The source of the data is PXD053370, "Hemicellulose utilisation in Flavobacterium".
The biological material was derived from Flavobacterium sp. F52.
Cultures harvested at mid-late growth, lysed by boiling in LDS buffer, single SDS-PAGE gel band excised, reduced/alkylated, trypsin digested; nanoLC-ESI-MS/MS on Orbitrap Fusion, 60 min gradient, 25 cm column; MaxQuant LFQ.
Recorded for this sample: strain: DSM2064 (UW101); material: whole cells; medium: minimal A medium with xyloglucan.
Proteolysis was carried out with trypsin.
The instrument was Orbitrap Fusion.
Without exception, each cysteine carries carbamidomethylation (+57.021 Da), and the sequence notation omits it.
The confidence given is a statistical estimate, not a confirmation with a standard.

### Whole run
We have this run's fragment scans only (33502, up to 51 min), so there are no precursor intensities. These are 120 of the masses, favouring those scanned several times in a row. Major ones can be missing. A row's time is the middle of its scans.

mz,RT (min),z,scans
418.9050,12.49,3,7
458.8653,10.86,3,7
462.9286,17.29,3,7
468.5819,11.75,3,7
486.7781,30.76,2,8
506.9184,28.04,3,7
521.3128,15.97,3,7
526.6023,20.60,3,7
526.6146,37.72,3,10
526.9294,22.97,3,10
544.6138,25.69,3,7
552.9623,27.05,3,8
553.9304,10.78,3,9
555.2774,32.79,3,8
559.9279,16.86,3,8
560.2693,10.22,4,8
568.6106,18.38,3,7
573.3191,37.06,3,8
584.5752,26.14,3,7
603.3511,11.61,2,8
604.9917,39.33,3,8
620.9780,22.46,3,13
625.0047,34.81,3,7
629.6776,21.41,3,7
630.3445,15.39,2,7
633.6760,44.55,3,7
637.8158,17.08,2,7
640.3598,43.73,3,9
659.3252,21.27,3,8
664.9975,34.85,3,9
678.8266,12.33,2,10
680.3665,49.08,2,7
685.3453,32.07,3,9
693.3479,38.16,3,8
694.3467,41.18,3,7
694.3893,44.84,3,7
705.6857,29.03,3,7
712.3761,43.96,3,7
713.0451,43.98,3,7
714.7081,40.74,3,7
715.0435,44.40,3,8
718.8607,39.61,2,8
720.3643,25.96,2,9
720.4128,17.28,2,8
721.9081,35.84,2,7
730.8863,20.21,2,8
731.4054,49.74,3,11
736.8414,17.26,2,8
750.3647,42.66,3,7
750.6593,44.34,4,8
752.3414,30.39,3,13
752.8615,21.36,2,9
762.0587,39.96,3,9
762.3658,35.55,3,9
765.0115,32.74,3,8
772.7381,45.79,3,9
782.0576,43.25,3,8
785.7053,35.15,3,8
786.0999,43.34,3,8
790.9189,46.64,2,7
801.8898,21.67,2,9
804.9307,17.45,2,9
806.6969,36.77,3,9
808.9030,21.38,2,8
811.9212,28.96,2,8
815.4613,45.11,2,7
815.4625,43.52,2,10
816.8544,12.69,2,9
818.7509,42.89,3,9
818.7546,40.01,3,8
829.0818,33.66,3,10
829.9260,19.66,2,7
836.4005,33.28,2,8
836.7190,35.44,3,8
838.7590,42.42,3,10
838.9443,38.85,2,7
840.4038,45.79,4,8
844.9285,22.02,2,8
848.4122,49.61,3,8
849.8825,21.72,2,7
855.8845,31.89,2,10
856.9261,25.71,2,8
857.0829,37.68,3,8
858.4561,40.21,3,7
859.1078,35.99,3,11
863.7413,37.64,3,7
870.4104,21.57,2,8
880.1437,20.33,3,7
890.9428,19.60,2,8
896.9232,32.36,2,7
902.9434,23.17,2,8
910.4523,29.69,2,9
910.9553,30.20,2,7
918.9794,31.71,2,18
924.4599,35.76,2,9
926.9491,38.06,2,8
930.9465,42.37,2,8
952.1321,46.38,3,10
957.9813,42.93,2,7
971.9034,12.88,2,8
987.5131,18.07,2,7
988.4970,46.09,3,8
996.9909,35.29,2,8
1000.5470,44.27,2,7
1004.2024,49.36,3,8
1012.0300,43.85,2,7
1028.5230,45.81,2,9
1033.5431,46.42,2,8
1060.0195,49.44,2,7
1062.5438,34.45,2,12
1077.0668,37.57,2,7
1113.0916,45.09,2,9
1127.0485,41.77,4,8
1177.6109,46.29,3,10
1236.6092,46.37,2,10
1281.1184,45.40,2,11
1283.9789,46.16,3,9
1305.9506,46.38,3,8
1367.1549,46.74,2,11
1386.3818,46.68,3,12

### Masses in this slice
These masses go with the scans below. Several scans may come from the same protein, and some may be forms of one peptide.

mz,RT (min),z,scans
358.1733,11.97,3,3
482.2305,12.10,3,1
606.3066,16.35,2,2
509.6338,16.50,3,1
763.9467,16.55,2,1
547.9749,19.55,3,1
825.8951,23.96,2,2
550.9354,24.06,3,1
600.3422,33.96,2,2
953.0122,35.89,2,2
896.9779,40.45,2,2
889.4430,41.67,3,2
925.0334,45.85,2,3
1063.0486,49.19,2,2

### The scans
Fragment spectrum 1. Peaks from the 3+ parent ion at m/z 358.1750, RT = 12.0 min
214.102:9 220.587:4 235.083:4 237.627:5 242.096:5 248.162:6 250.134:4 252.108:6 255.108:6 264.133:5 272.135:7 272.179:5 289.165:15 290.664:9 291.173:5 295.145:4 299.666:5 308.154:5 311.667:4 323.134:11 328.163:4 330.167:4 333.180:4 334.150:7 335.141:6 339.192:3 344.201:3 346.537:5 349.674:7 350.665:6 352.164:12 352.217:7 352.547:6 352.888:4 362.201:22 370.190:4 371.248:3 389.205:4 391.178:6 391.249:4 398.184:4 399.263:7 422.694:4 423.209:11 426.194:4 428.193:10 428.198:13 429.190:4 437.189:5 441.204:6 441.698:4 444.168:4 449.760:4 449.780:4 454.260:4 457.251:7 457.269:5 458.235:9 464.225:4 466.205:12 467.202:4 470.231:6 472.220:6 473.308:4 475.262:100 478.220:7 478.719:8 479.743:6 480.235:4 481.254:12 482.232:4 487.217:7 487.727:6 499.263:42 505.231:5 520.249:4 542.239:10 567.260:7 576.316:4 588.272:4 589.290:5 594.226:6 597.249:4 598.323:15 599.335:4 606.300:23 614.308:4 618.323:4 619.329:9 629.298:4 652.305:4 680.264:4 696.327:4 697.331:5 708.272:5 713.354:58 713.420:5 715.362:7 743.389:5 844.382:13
Call: VEMDVHNTK (secure)
Source protein: RND family efflux transporter MFP subunit (NU08_2851, A0A444VXI9, Flavobacterium anhuiense)
Fragment matches:
248.162  y2
250.134  y4^2
290.664  y5-H2O^2
299.666  y5^2
352.164  prec-H2O^3
362.201  y3
422.694  y7^2
466.205  int(DVHN)
478.220  y8-H2O^2
478.719  y8-NH3^2
481.254  y4-H2O
482.232  y4-NH3
487.217  y8^2
499.263  y4
598.323  y5
696.327  y6-NH3
713.354  y6
844.382  y7

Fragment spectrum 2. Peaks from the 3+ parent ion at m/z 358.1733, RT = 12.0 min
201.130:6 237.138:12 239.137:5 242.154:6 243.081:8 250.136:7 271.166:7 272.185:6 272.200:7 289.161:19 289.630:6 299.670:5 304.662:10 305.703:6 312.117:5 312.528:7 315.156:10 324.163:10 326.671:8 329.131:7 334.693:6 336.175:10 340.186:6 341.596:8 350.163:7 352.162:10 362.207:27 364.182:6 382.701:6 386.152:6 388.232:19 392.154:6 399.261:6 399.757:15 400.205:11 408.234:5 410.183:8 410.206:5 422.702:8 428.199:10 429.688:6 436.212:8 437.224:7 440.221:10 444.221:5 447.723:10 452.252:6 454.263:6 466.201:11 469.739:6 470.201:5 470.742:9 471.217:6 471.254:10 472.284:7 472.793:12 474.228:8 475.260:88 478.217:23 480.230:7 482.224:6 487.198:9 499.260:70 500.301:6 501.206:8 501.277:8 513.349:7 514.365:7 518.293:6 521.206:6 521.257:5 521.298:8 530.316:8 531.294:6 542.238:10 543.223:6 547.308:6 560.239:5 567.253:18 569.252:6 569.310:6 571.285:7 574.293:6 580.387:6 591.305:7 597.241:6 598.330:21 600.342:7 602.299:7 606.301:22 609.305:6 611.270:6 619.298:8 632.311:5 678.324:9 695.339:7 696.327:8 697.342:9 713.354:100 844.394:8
The same precursor as scan 1 and at about the same time. Shared peaks include scan 1's y3, y4, y4^2, y5, y5^2, y6, y7 and y7^2.
Call: VEMDVHNTK (secure)
Source protein: RND family efflux transporter MFP subunit (NU08_2851, A0A444VXI9, Flavobacterium anhuiense)
Fragment matches:
250.136  y4^2
299.670  y5^2
352.162  int(DVH)
362.207  y3
422.702  y7^2
466.201  int(DVHN)
478.217  y8-H2O^2
499.260  y4
598.330  y5
695.339  y6-H2O
696.327  y6-NH3
713.354  y6
844.394  y7

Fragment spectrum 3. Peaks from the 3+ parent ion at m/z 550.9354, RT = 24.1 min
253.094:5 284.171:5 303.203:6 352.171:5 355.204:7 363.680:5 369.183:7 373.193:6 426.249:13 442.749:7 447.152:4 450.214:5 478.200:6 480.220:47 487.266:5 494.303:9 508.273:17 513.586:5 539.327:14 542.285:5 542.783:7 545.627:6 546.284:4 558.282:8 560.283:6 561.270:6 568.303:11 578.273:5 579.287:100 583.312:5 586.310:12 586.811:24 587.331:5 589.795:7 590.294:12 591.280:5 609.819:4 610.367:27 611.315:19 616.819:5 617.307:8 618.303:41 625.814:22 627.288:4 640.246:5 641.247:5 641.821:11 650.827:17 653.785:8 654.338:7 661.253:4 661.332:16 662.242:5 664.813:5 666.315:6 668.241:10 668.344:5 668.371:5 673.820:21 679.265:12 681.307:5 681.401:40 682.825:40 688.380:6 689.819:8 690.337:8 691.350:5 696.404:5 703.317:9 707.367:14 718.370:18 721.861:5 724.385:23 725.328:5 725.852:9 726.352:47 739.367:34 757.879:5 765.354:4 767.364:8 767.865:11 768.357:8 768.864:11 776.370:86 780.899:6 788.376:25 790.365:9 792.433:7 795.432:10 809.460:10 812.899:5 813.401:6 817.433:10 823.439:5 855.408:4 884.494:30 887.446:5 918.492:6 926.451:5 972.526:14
Call: NSDYAQYQAAIAAHK (probable)
Source protein: RND family efflux transporter MFP subunit (NU08_2851, A0A444VXI9, Flavobacterium anhuiense)
Fragment matches:
284.171  y2
355.204  y3
426.249  y4
539.327  y5
542.285  y10-NH3^2
586.310  y11^2
610.367  y6
661.253  b6-H2O
662.242  b6-NH3
679.265  b6
681.401  y7
768.864  y14^2
792.433  y8-NH3
809.460  y8
972.526  y9
Looks chimeric with: HDVQVFIEGPGHVPM[+15.9949]HM[+15.9949]IK/4 at m/z 551.52, with b2 253.094, b4 480.220, b5 579.287, b6 726.352, y6 788.376, y7 887.446

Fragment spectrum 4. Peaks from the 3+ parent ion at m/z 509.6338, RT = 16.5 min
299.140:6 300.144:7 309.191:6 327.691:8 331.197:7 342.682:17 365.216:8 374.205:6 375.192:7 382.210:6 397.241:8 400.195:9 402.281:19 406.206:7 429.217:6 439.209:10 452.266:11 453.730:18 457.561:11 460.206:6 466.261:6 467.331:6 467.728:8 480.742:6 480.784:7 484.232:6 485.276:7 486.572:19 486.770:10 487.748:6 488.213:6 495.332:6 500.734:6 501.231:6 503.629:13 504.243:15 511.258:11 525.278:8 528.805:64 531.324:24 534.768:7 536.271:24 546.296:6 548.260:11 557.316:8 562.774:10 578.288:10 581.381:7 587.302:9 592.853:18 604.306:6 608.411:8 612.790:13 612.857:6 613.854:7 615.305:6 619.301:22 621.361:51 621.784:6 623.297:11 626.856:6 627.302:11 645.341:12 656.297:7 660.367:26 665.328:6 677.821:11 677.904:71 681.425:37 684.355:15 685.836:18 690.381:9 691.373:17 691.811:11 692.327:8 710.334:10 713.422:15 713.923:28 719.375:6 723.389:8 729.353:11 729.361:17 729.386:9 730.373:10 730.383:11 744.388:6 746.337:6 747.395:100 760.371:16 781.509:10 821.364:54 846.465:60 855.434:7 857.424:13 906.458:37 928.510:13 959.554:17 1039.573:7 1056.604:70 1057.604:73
Call: TAIGKPLVSEEVRK (favoured); alternatively TALGKPLVSEEVRK (outside chance)
Source protein: Alpha/beta hydrolase (NU08_3883, A0A444VU15, Flavobacterium anhuiense)
Fragment matches under the best match:
374.205  y6^2
397.241  int(PLVS)
402.281  y3
503.629  prec-H2O^3
528.805  y9^2
531.324  y4
592.853  y10^2
621.361  y11^2
660.367  y5
677.904  y12^2
681.425  b7
713.422  y13^2
729.386  y6-H2O
730.373  y6-NH3
747.395  y6
846.465  y7
959.554  y8
1039.573  y9-NH3
1056.604  y9
1057.604  y9 M+1

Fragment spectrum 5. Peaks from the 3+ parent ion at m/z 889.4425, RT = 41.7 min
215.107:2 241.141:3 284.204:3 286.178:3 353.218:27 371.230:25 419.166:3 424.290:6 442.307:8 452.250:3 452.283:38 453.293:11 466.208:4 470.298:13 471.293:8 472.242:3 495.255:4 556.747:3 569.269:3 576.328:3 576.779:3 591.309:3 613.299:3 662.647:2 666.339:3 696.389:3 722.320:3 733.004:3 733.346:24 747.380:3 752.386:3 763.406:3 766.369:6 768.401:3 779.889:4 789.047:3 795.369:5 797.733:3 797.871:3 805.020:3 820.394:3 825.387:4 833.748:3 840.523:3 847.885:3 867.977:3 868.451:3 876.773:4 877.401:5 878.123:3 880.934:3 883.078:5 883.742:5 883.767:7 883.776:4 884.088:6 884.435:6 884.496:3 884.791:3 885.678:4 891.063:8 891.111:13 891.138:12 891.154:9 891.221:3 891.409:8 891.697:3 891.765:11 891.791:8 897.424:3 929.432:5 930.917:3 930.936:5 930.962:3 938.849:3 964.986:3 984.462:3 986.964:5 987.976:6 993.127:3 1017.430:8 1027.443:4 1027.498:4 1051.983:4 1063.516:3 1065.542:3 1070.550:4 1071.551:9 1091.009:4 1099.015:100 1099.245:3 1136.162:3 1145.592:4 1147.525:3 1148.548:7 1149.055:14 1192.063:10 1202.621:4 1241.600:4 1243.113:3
Call: LAVSVPELYTGYLHPGDEMSFNVK (probable)
Source protein: RND family efflux transporter MFP subunit (NU08_2851, A0A444VXI9, Flavobacterium anhuiense)
Fragment matches:
286.178  int(VSV)
353.218  b4-H2O
371.230  b4
452.283  b5-H2O
470.298  b5
696.389  b7
763.406  b14-H2O^2
847.885  y15^2
883.767  prec-NH3^3
929.432  y16^2
1099.015  y19^2
1148.548  y20^2
1149.055  y20^2 M+1
1192.063  y21^2
1241.600  y22^2

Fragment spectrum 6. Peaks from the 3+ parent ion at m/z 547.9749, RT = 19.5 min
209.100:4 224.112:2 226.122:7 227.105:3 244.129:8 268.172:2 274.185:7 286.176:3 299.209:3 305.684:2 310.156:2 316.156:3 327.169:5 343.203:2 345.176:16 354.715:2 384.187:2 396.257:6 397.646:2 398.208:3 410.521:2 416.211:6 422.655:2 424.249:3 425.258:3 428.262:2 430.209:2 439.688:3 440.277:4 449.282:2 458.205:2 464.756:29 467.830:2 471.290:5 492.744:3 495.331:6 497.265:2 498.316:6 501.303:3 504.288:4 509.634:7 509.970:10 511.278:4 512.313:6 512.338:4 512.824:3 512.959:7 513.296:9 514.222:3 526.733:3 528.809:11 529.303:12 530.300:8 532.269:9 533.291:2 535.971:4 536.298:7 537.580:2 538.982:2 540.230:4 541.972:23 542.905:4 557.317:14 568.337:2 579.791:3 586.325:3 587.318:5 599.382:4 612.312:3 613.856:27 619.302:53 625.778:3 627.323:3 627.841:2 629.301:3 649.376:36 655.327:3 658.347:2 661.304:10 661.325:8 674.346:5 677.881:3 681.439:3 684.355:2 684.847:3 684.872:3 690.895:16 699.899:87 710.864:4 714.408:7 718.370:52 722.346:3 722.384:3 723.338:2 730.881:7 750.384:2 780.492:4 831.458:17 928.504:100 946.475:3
Call: DKTAIGKPLVSEEVR (favoured); alternatively DKTALGKPLVSEEVR (outside chance)
Source protein: Alpha/beta hydrolase (NU08_3883, A0A444VU15, Flavobacterium anhuiense)
Fragment matches under the best match:
226.122  b2-H2O
227.105  b2-NH3
244.129  b2
274.185  y2
286.176  int(TAI)
299.209  int(IGK)
310.156  y5^2
327.169  b3-H2O
345.176  b3
396.257  int(IGKP)
398.208  b4-H2O
416.211  b4
464.756  y8^2
501.303  a5
509.634  y14^3
509.970  y14^3 M+1
511.278  b5-H2O
512.313  b10^2
528.809  y9^2
529.303  b5
532.269  y4
541.972  prec-H2O^3
557.317  y10^2
586.325  b6
613.856  y11^2
619.302  y5
649.376  y12^2
655.327  int(PLVSEE)
684.872  b13^2
690.895  y13-H2O^2
699.899  y13^2
714.408  b7
718.370  y6
831.458  y7
928.504  y8

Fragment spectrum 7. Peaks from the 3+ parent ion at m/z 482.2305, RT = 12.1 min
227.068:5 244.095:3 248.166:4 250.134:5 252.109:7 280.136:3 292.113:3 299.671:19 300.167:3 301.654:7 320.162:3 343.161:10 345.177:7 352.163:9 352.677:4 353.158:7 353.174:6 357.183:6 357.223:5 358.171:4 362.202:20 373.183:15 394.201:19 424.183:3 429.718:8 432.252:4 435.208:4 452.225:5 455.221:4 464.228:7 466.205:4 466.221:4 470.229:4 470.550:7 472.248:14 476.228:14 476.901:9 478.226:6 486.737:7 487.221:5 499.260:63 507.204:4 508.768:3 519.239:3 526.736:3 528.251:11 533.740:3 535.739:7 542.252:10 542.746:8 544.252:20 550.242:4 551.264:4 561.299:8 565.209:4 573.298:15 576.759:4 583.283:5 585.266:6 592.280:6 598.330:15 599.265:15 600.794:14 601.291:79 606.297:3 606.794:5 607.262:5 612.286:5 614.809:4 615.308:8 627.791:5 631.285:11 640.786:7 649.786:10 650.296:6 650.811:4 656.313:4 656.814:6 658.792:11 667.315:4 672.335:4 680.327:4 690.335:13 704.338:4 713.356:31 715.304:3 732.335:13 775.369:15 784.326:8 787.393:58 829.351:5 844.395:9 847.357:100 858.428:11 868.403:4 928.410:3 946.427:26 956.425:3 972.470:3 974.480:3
Against scan 1, this peptide measures about 372.17 Da heavier. Recurring here: scan 1's y3, y4, y4^2, y5, y5^2, y6, y7 and y8^2.
Call: SERVEMDVHNTK (secure)
Source protein: RND family efflux transporter MFP subunit (NU08_2851, A0A444VXI9, Flavobacterium anhuiense)
Fragment matches:
250.134  y4^2
252.109  int(HN)
299.671  y5^2
345.177  y3-NH3
352.163  int(DVH)
353.158  int(HNT)
357.183  y6^2
358.171  y9^3
362.202  y3
373.183  b3
424.183  b7^2
452.225  int(VHNT)
455.221  b4-NH3
466.205  int(DVHN)
472.248  b4
476.228  prec-H2O^3
478.226  y8-H2O^2
487.221  y8^2
499.260  y4
528.251  y9-NH3^2
533.740  b9-NH3^2
542.252  b9^2
573.298  a5
583.283  b5-H2O
598.330  y5
599.265  b10^2
601.291  b5
606.297  y10-NH3^2
614.809  y10^2
640.786  b11-H2O^2
649.786  b11^2
704.338  a6
713.356  y6
715.304  b6-NH3
732.335  b6
829.351  b7-H2O
844.395  y7
847.357  b7
928.410  b8-H2O
946.427  b8
956.425  y8-NH3

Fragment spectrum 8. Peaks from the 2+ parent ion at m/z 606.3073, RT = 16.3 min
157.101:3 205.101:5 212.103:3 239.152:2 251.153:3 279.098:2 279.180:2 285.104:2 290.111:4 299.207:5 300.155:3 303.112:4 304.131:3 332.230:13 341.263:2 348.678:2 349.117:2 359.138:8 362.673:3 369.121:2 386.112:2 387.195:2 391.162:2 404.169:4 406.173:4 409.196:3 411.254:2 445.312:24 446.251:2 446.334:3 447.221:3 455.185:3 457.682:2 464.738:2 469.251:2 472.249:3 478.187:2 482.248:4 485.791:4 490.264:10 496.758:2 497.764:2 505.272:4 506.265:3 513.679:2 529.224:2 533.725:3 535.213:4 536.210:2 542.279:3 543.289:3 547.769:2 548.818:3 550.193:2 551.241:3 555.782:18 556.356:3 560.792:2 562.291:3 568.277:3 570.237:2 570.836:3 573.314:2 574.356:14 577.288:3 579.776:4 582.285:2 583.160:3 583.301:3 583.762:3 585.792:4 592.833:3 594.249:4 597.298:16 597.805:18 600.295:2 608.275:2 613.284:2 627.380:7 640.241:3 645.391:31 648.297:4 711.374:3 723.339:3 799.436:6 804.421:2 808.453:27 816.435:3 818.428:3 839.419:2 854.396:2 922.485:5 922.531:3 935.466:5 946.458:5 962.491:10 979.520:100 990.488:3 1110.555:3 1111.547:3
Call: TMGNYAELGKK (secure)
Source protein: Alpha/beta hydrolase (NU08_3883, A0A444VU15, Flavobacterium anhuiense)
Fragment matches:
205.101  a2
290.111  b3
299.207  int(LGK)
300.155  int(ELG)
303.112  int(MGN)
332.230  y3
406.173  int(GNYA)
445.312  y4
490.264  y9^2
550.193  b5-NH3
555.782  y10^2
574.356  y5
597.298  prec-H2O^2
597.805  prec-H2O^2 M+1
627.380  y6-H2O
645.391  y6
808.453  y7
922.485  y8
962.491  y9-NH3
979.520  y9
1110.555  y10

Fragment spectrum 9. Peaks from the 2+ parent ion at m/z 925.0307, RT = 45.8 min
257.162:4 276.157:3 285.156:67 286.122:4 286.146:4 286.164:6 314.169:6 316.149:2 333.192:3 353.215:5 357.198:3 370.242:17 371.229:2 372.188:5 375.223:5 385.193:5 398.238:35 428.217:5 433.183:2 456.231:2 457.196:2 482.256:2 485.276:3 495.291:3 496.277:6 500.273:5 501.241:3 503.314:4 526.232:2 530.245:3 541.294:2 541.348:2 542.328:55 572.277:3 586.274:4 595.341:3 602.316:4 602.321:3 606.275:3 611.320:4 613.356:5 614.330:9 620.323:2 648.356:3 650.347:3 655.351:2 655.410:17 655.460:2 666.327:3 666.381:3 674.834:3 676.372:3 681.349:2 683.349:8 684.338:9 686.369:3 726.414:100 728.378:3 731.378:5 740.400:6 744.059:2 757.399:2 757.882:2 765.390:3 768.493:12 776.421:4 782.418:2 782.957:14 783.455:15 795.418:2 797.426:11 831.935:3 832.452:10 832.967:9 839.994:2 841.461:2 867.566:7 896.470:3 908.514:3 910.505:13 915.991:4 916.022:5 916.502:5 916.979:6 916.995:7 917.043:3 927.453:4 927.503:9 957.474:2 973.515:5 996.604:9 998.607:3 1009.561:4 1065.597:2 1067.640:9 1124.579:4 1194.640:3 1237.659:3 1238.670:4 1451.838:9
Call: GNLLPGMVAEVLLPLNAK (secure)
Source protein: RND family efflux transporter MFP subunit (NU08_2851, A0A444VXI9, Flavobacterium anhuiense)
Fragment matches:
257.162  a3
285.156  b3
286.122  int(PGM)
370.242  a4
398.238  b4
495.291  b5
542.328  y5
655.410  y6
666.327  b7-NH3
683.349  b7
726.414  y14^2
765.390  b8-NH3
768.493  y7
782.418  b8
782.957  y15^2
783.455  y15^2 M+1
867.566  y8
916.022  prec-H2O^2
996.604  y9
1067.640  y10
1194.640  b12

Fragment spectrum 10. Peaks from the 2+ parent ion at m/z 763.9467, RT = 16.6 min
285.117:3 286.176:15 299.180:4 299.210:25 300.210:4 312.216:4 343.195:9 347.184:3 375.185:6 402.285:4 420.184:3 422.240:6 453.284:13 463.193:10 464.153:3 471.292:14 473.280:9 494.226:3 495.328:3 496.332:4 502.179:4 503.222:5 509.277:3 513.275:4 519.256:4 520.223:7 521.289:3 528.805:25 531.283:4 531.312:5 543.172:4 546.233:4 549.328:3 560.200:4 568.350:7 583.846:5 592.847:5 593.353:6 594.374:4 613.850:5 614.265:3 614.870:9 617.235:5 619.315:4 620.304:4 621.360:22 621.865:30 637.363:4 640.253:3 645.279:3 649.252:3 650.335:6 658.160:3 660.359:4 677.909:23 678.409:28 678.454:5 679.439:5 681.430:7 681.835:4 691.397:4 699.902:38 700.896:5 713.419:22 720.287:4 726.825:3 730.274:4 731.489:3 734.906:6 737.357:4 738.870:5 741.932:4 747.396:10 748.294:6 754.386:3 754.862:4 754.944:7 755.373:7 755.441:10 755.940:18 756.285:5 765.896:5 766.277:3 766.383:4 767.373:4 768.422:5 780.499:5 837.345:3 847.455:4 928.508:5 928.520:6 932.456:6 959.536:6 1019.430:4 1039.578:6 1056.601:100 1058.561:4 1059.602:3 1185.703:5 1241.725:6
Call: TAIGKPLVSEEVRK (favoured); alternatively TALGKPLVSEEVRK (outside chance)
Source protein: Alpha/beta hydrolase (NU08_3883, A0A444VU15, Flavobacterium anhuiense)
Fragment matches under the best match:
286.176  b3
343.195  b4
402.285  y3
453.284  b5-H2O
471.292  b5
528.805  y9^2
568.350  b6
583.846  y10-H2O^2
592.847  y10^2
593.353  y10^2 M+1
621.360  y11^2
621.865  y11^2 M+1
660.359  y5
677.909  y12^2
678.409  y12^2 M+1
681.430  b7
713.419  y13^2
747.396  y6
754.944  prec-H2O^2
755.441  prec-NH3^2
755.940  prec-NH3^2 M+1
780.499  b8
959.536  y8
1039.578  y9-NH3
1056.601  y9
1241.725  y11

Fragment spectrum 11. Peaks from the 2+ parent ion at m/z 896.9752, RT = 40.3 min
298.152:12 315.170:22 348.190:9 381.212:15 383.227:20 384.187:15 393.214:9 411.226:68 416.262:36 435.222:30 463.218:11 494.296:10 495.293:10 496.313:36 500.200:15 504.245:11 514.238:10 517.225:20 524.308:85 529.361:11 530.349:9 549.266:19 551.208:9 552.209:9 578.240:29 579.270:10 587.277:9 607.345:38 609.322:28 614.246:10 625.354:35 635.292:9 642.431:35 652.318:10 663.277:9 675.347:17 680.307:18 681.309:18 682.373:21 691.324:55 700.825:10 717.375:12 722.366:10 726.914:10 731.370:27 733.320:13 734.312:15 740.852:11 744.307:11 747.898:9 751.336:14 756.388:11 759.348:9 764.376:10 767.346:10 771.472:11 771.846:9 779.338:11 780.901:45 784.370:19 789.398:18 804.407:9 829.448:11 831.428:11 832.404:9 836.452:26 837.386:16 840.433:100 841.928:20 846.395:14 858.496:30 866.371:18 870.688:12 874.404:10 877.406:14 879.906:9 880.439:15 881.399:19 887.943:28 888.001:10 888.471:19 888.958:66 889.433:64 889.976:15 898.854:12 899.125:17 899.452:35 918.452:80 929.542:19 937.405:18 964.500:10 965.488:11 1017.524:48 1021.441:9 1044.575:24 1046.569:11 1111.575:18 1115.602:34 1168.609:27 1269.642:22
Call: LPAELTGFQQVDLYAK (secure)
Source protein: RND family efflux transporter MFP subunit (NU08_2851, A0A444VXI9, Flavobacterium anhuiense)
Fragment matches:
348.190  int(LYA)
381.212  y3
383.227  a4
393.214  b4-H2O
411.226  b4
463.218  int(DLYA)
494.296  y4
496.313  a5
524.308  b5
607.345  b6-H2O
609.322  y5
625.354  b6
682.373  b7
756.388  y13^2
829.448  b8
831.428  y15-H2O^2
836.452  y7
840.433  y15^2
888.471  prec-NH3^2
964.500  y8
1111.575  y9
1168.609  y10
1269.642  y11
Looks chimeric with: NLSSDNFVNLLDDSNK/2 at m/z 897.92, with b5 517.225, y5 578.240, y6 691.324, y7 804.407, b8 877.406, y8 918.452, y9 1017.524

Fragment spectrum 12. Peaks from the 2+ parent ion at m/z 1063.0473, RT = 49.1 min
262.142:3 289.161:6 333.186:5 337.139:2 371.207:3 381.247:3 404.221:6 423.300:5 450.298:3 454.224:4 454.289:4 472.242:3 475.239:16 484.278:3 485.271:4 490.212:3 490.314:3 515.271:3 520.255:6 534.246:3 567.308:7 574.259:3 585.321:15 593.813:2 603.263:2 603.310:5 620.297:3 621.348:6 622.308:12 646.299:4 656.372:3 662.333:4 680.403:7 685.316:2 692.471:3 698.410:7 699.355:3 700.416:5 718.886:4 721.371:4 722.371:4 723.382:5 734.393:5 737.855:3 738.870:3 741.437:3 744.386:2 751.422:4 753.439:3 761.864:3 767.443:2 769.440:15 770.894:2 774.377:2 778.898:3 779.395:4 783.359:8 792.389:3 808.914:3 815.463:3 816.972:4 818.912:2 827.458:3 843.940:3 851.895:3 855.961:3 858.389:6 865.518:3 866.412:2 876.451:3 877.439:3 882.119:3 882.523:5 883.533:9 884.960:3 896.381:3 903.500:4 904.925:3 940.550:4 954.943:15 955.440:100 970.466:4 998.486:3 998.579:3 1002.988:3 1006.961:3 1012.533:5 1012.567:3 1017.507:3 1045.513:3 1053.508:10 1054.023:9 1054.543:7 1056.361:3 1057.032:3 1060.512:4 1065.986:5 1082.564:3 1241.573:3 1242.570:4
Call: none found
Part of the spectrum fits: LALDATIALGGENYVFWGGR/2 at m/z 1062.05, with y3 289.161, y4 475.239, b5 484.278, b6 585.321, y5 622.308, b7 698.410, b8 769.440, y8 998.486, y11 1241.573

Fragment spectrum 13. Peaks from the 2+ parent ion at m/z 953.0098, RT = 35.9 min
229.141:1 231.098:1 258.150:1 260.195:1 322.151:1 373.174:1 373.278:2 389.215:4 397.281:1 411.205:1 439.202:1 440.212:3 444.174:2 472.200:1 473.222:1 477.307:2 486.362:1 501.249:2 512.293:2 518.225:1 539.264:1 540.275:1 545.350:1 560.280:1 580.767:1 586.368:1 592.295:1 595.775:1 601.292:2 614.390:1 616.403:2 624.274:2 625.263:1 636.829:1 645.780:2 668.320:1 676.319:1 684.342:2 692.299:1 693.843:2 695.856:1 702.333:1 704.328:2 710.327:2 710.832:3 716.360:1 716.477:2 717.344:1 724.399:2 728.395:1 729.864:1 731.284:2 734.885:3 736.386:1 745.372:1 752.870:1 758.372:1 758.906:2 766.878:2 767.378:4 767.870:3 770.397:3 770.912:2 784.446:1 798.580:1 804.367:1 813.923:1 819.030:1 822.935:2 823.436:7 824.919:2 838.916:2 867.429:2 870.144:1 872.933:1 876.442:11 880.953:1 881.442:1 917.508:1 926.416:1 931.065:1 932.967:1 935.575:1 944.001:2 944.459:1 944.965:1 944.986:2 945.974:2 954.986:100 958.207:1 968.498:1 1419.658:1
Call: FLQEGEKLDETELLIK (probable)
Fragment matches:
260.195  y2
373.278  y3
389.215  b3
486.362  y4
704.328  b6
710.327  b12^2
758.372  b13-NH3^2
758.906  y13^2
766.878  b13^2
813.923  y14-H2O^2
822.935  y14^2
823.436  b14^2
944.001  prec-H2O^2
1419.658  b12

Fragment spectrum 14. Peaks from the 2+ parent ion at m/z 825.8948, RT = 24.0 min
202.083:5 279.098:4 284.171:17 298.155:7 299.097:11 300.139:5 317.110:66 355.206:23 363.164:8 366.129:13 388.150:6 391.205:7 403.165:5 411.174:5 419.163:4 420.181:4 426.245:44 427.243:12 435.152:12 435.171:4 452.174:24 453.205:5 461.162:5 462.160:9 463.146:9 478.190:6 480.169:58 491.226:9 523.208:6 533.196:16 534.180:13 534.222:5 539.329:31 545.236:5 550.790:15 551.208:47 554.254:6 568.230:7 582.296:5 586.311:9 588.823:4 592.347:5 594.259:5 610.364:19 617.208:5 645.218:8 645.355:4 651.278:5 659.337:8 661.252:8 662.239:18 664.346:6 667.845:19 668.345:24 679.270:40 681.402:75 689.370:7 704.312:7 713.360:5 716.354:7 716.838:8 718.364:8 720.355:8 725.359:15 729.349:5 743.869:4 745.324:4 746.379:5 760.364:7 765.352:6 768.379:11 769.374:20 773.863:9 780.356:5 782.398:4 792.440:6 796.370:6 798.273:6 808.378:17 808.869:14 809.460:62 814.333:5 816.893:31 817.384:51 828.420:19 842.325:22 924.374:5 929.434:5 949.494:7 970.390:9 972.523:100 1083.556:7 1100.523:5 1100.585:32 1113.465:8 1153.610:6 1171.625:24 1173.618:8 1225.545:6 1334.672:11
The same neutral mass as scan 3, in a different charge state and at about the same time. Recurring here: scan 3's y3, y4, y5, y6, y7, y8, y9 and y11^2.
Call: NSDYAQYQAAIAAHK (secure)
Source protein: RND family efflux transporter MFP subunit (NU08_2851, A0A444VXI9, Flavobacterium anhuiense)
Fragment matches:
202.083  b2
279.098  int(DY)
284.171  y2
299.097  b3-H2O
317.110  b3
355.206  y3
363.164  int(YAQ)
366.129  int(SDY)
426.245  y4
452.174  a4
462.160  b4-H2O
463.146  b4-NH3
478.190  int(DYAQ)
480.169  b4
491.226  int(AQYQ)
533.196  b5-H2O
534.180  b5-NH3
539.329  y5
550.790  y10^2
551.208  b5
586.311  y11^2
610.364  y6
659.337  y12-NH3^2
661.252  b6-H2O
662.239  b6-NH3
667.845  y12^2
668.345  y12^2 M+1
679.270  b6
681.402  y7
716.354  y13-H2O^2
716.838  y13-NH3^2
725.359  y13^2
760.364  y14-NH3^2
792.440  y8-NH3
809.460  y8
814.333  a7
816.893  prec-H2O^2
817.384  prec-NH3^2
842.325  b7
970.390  b8
972.523  y9
1083.556  y10-NH3
1100.585  y10
1171.625  y11
1225.545  b11
1334.672  y12

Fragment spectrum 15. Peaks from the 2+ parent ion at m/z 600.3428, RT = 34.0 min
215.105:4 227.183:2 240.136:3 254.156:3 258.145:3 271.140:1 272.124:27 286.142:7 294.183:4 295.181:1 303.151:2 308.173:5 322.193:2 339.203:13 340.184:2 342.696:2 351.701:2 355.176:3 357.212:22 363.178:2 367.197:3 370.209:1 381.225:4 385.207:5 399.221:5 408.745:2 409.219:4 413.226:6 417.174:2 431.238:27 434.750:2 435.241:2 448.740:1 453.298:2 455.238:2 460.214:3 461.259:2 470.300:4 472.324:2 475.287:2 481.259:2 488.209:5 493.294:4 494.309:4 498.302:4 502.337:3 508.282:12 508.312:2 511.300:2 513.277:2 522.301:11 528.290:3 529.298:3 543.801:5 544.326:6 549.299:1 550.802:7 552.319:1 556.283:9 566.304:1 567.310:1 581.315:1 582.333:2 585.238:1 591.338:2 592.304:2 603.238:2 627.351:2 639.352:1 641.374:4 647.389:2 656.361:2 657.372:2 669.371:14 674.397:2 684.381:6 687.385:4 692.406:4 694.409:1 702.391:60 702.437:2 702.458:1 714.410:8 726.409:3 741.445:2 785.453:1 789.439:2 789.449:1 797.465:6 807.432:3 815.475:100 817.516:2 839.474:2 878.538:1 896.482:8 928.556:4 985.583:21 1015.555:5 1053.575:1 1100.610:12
Call: VDGILTGIHFK (secure)
Fragment matches:
215.105  b2
272.124  b3
294.183  y2
308.173  int(GIH)
342.696  y6-H2O^2
351.701  y6^2
357.212  a4
367.197  b4-H2O
385.207  b4
399.221  int(DGIL)
409.219  int(TGIH)
413.226  y3-H2O
431.238  y3
455.238  int(GIHF)
493.294  y9^2
544.326  y4
550.802  y10^2
591.338  prec-H2O^2
656.361  b7
684.381  y6-H2O
702.391  y6
797.465  y7-H2O
815.475  y7
928.556  y8
985.583  y9
1053.575  b10
1100.610  y10

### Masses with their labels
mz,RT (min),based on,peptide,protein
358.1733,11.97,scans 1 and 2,VEMDVHNTK,RND family efflux transporter MFP subunit (A0A444VXI9)
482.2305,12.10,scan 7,SERVEMDVHNTK,RND family efflux transporter MFP subunit (A0A444VXI9)
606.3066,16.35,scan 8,TMGNYAELGKK,Alpha/beta hydrolase (A0A444VU15)
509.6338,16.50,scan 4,TAIGKPLVSEEVRK (I or L uncertain),Alpha/beta hydrolase (A0A444VU15)
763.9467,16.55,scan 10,TAIGKPLVSEEVRK (I or L uncertain),Alpha/beta hydrolase (A0A444VU15)
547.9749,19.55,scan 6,DKTAIGKPLVSEEVR (I or L uncertain),Alpha/beta hydrolase (A0A444VU15)
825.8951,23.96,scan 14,NSDYAQYQAAIAAHK,RND family efflux transporter MFP subunit (A0A444VXI9)
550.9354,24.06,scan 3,NSDYAQYQAAIAAHK,RND family efflux transporter MFP subunit (A0A444VXI9)
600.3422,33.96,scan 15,VDGILTGIHFK,-
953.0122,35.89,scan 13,FLQEGEKLDETELLIK,-
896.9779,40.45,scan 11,LPAELTGFQQVDLYAK,RND family efflux transporter MFP subunit (A0A444VXI9)
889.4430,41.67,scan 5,LAVSVPELYTGYLHPGDEMSFNVK,RND family efflux transporter MFP subunit (A0A444VXI9)
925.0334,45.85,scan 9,GNLLPGMVAEVLLPLNAK,RND family efflux transporter MFP subunit (A0A444VXI9)
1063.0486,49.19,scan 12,not assigned,-

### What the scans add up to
- Scans 1, 2, 3, 5, 7, 9, 11 and 14: 6 peptides of RND family efflux transporter MFP subunit (NU08_2851, A0A444VXI9, Flavobacterium anhuiense). These scans cover residues 54-69, 150-164, 216-239 and 262-291 of its 362 residues.
- Scans 4, 6, 8 and 10: 3 peptides of Alpha/beta hydrolase (NU08_3883, A0A444VU15, Flavobacterium anhuiense). These scans cover residues 266-292 of its 329 residues.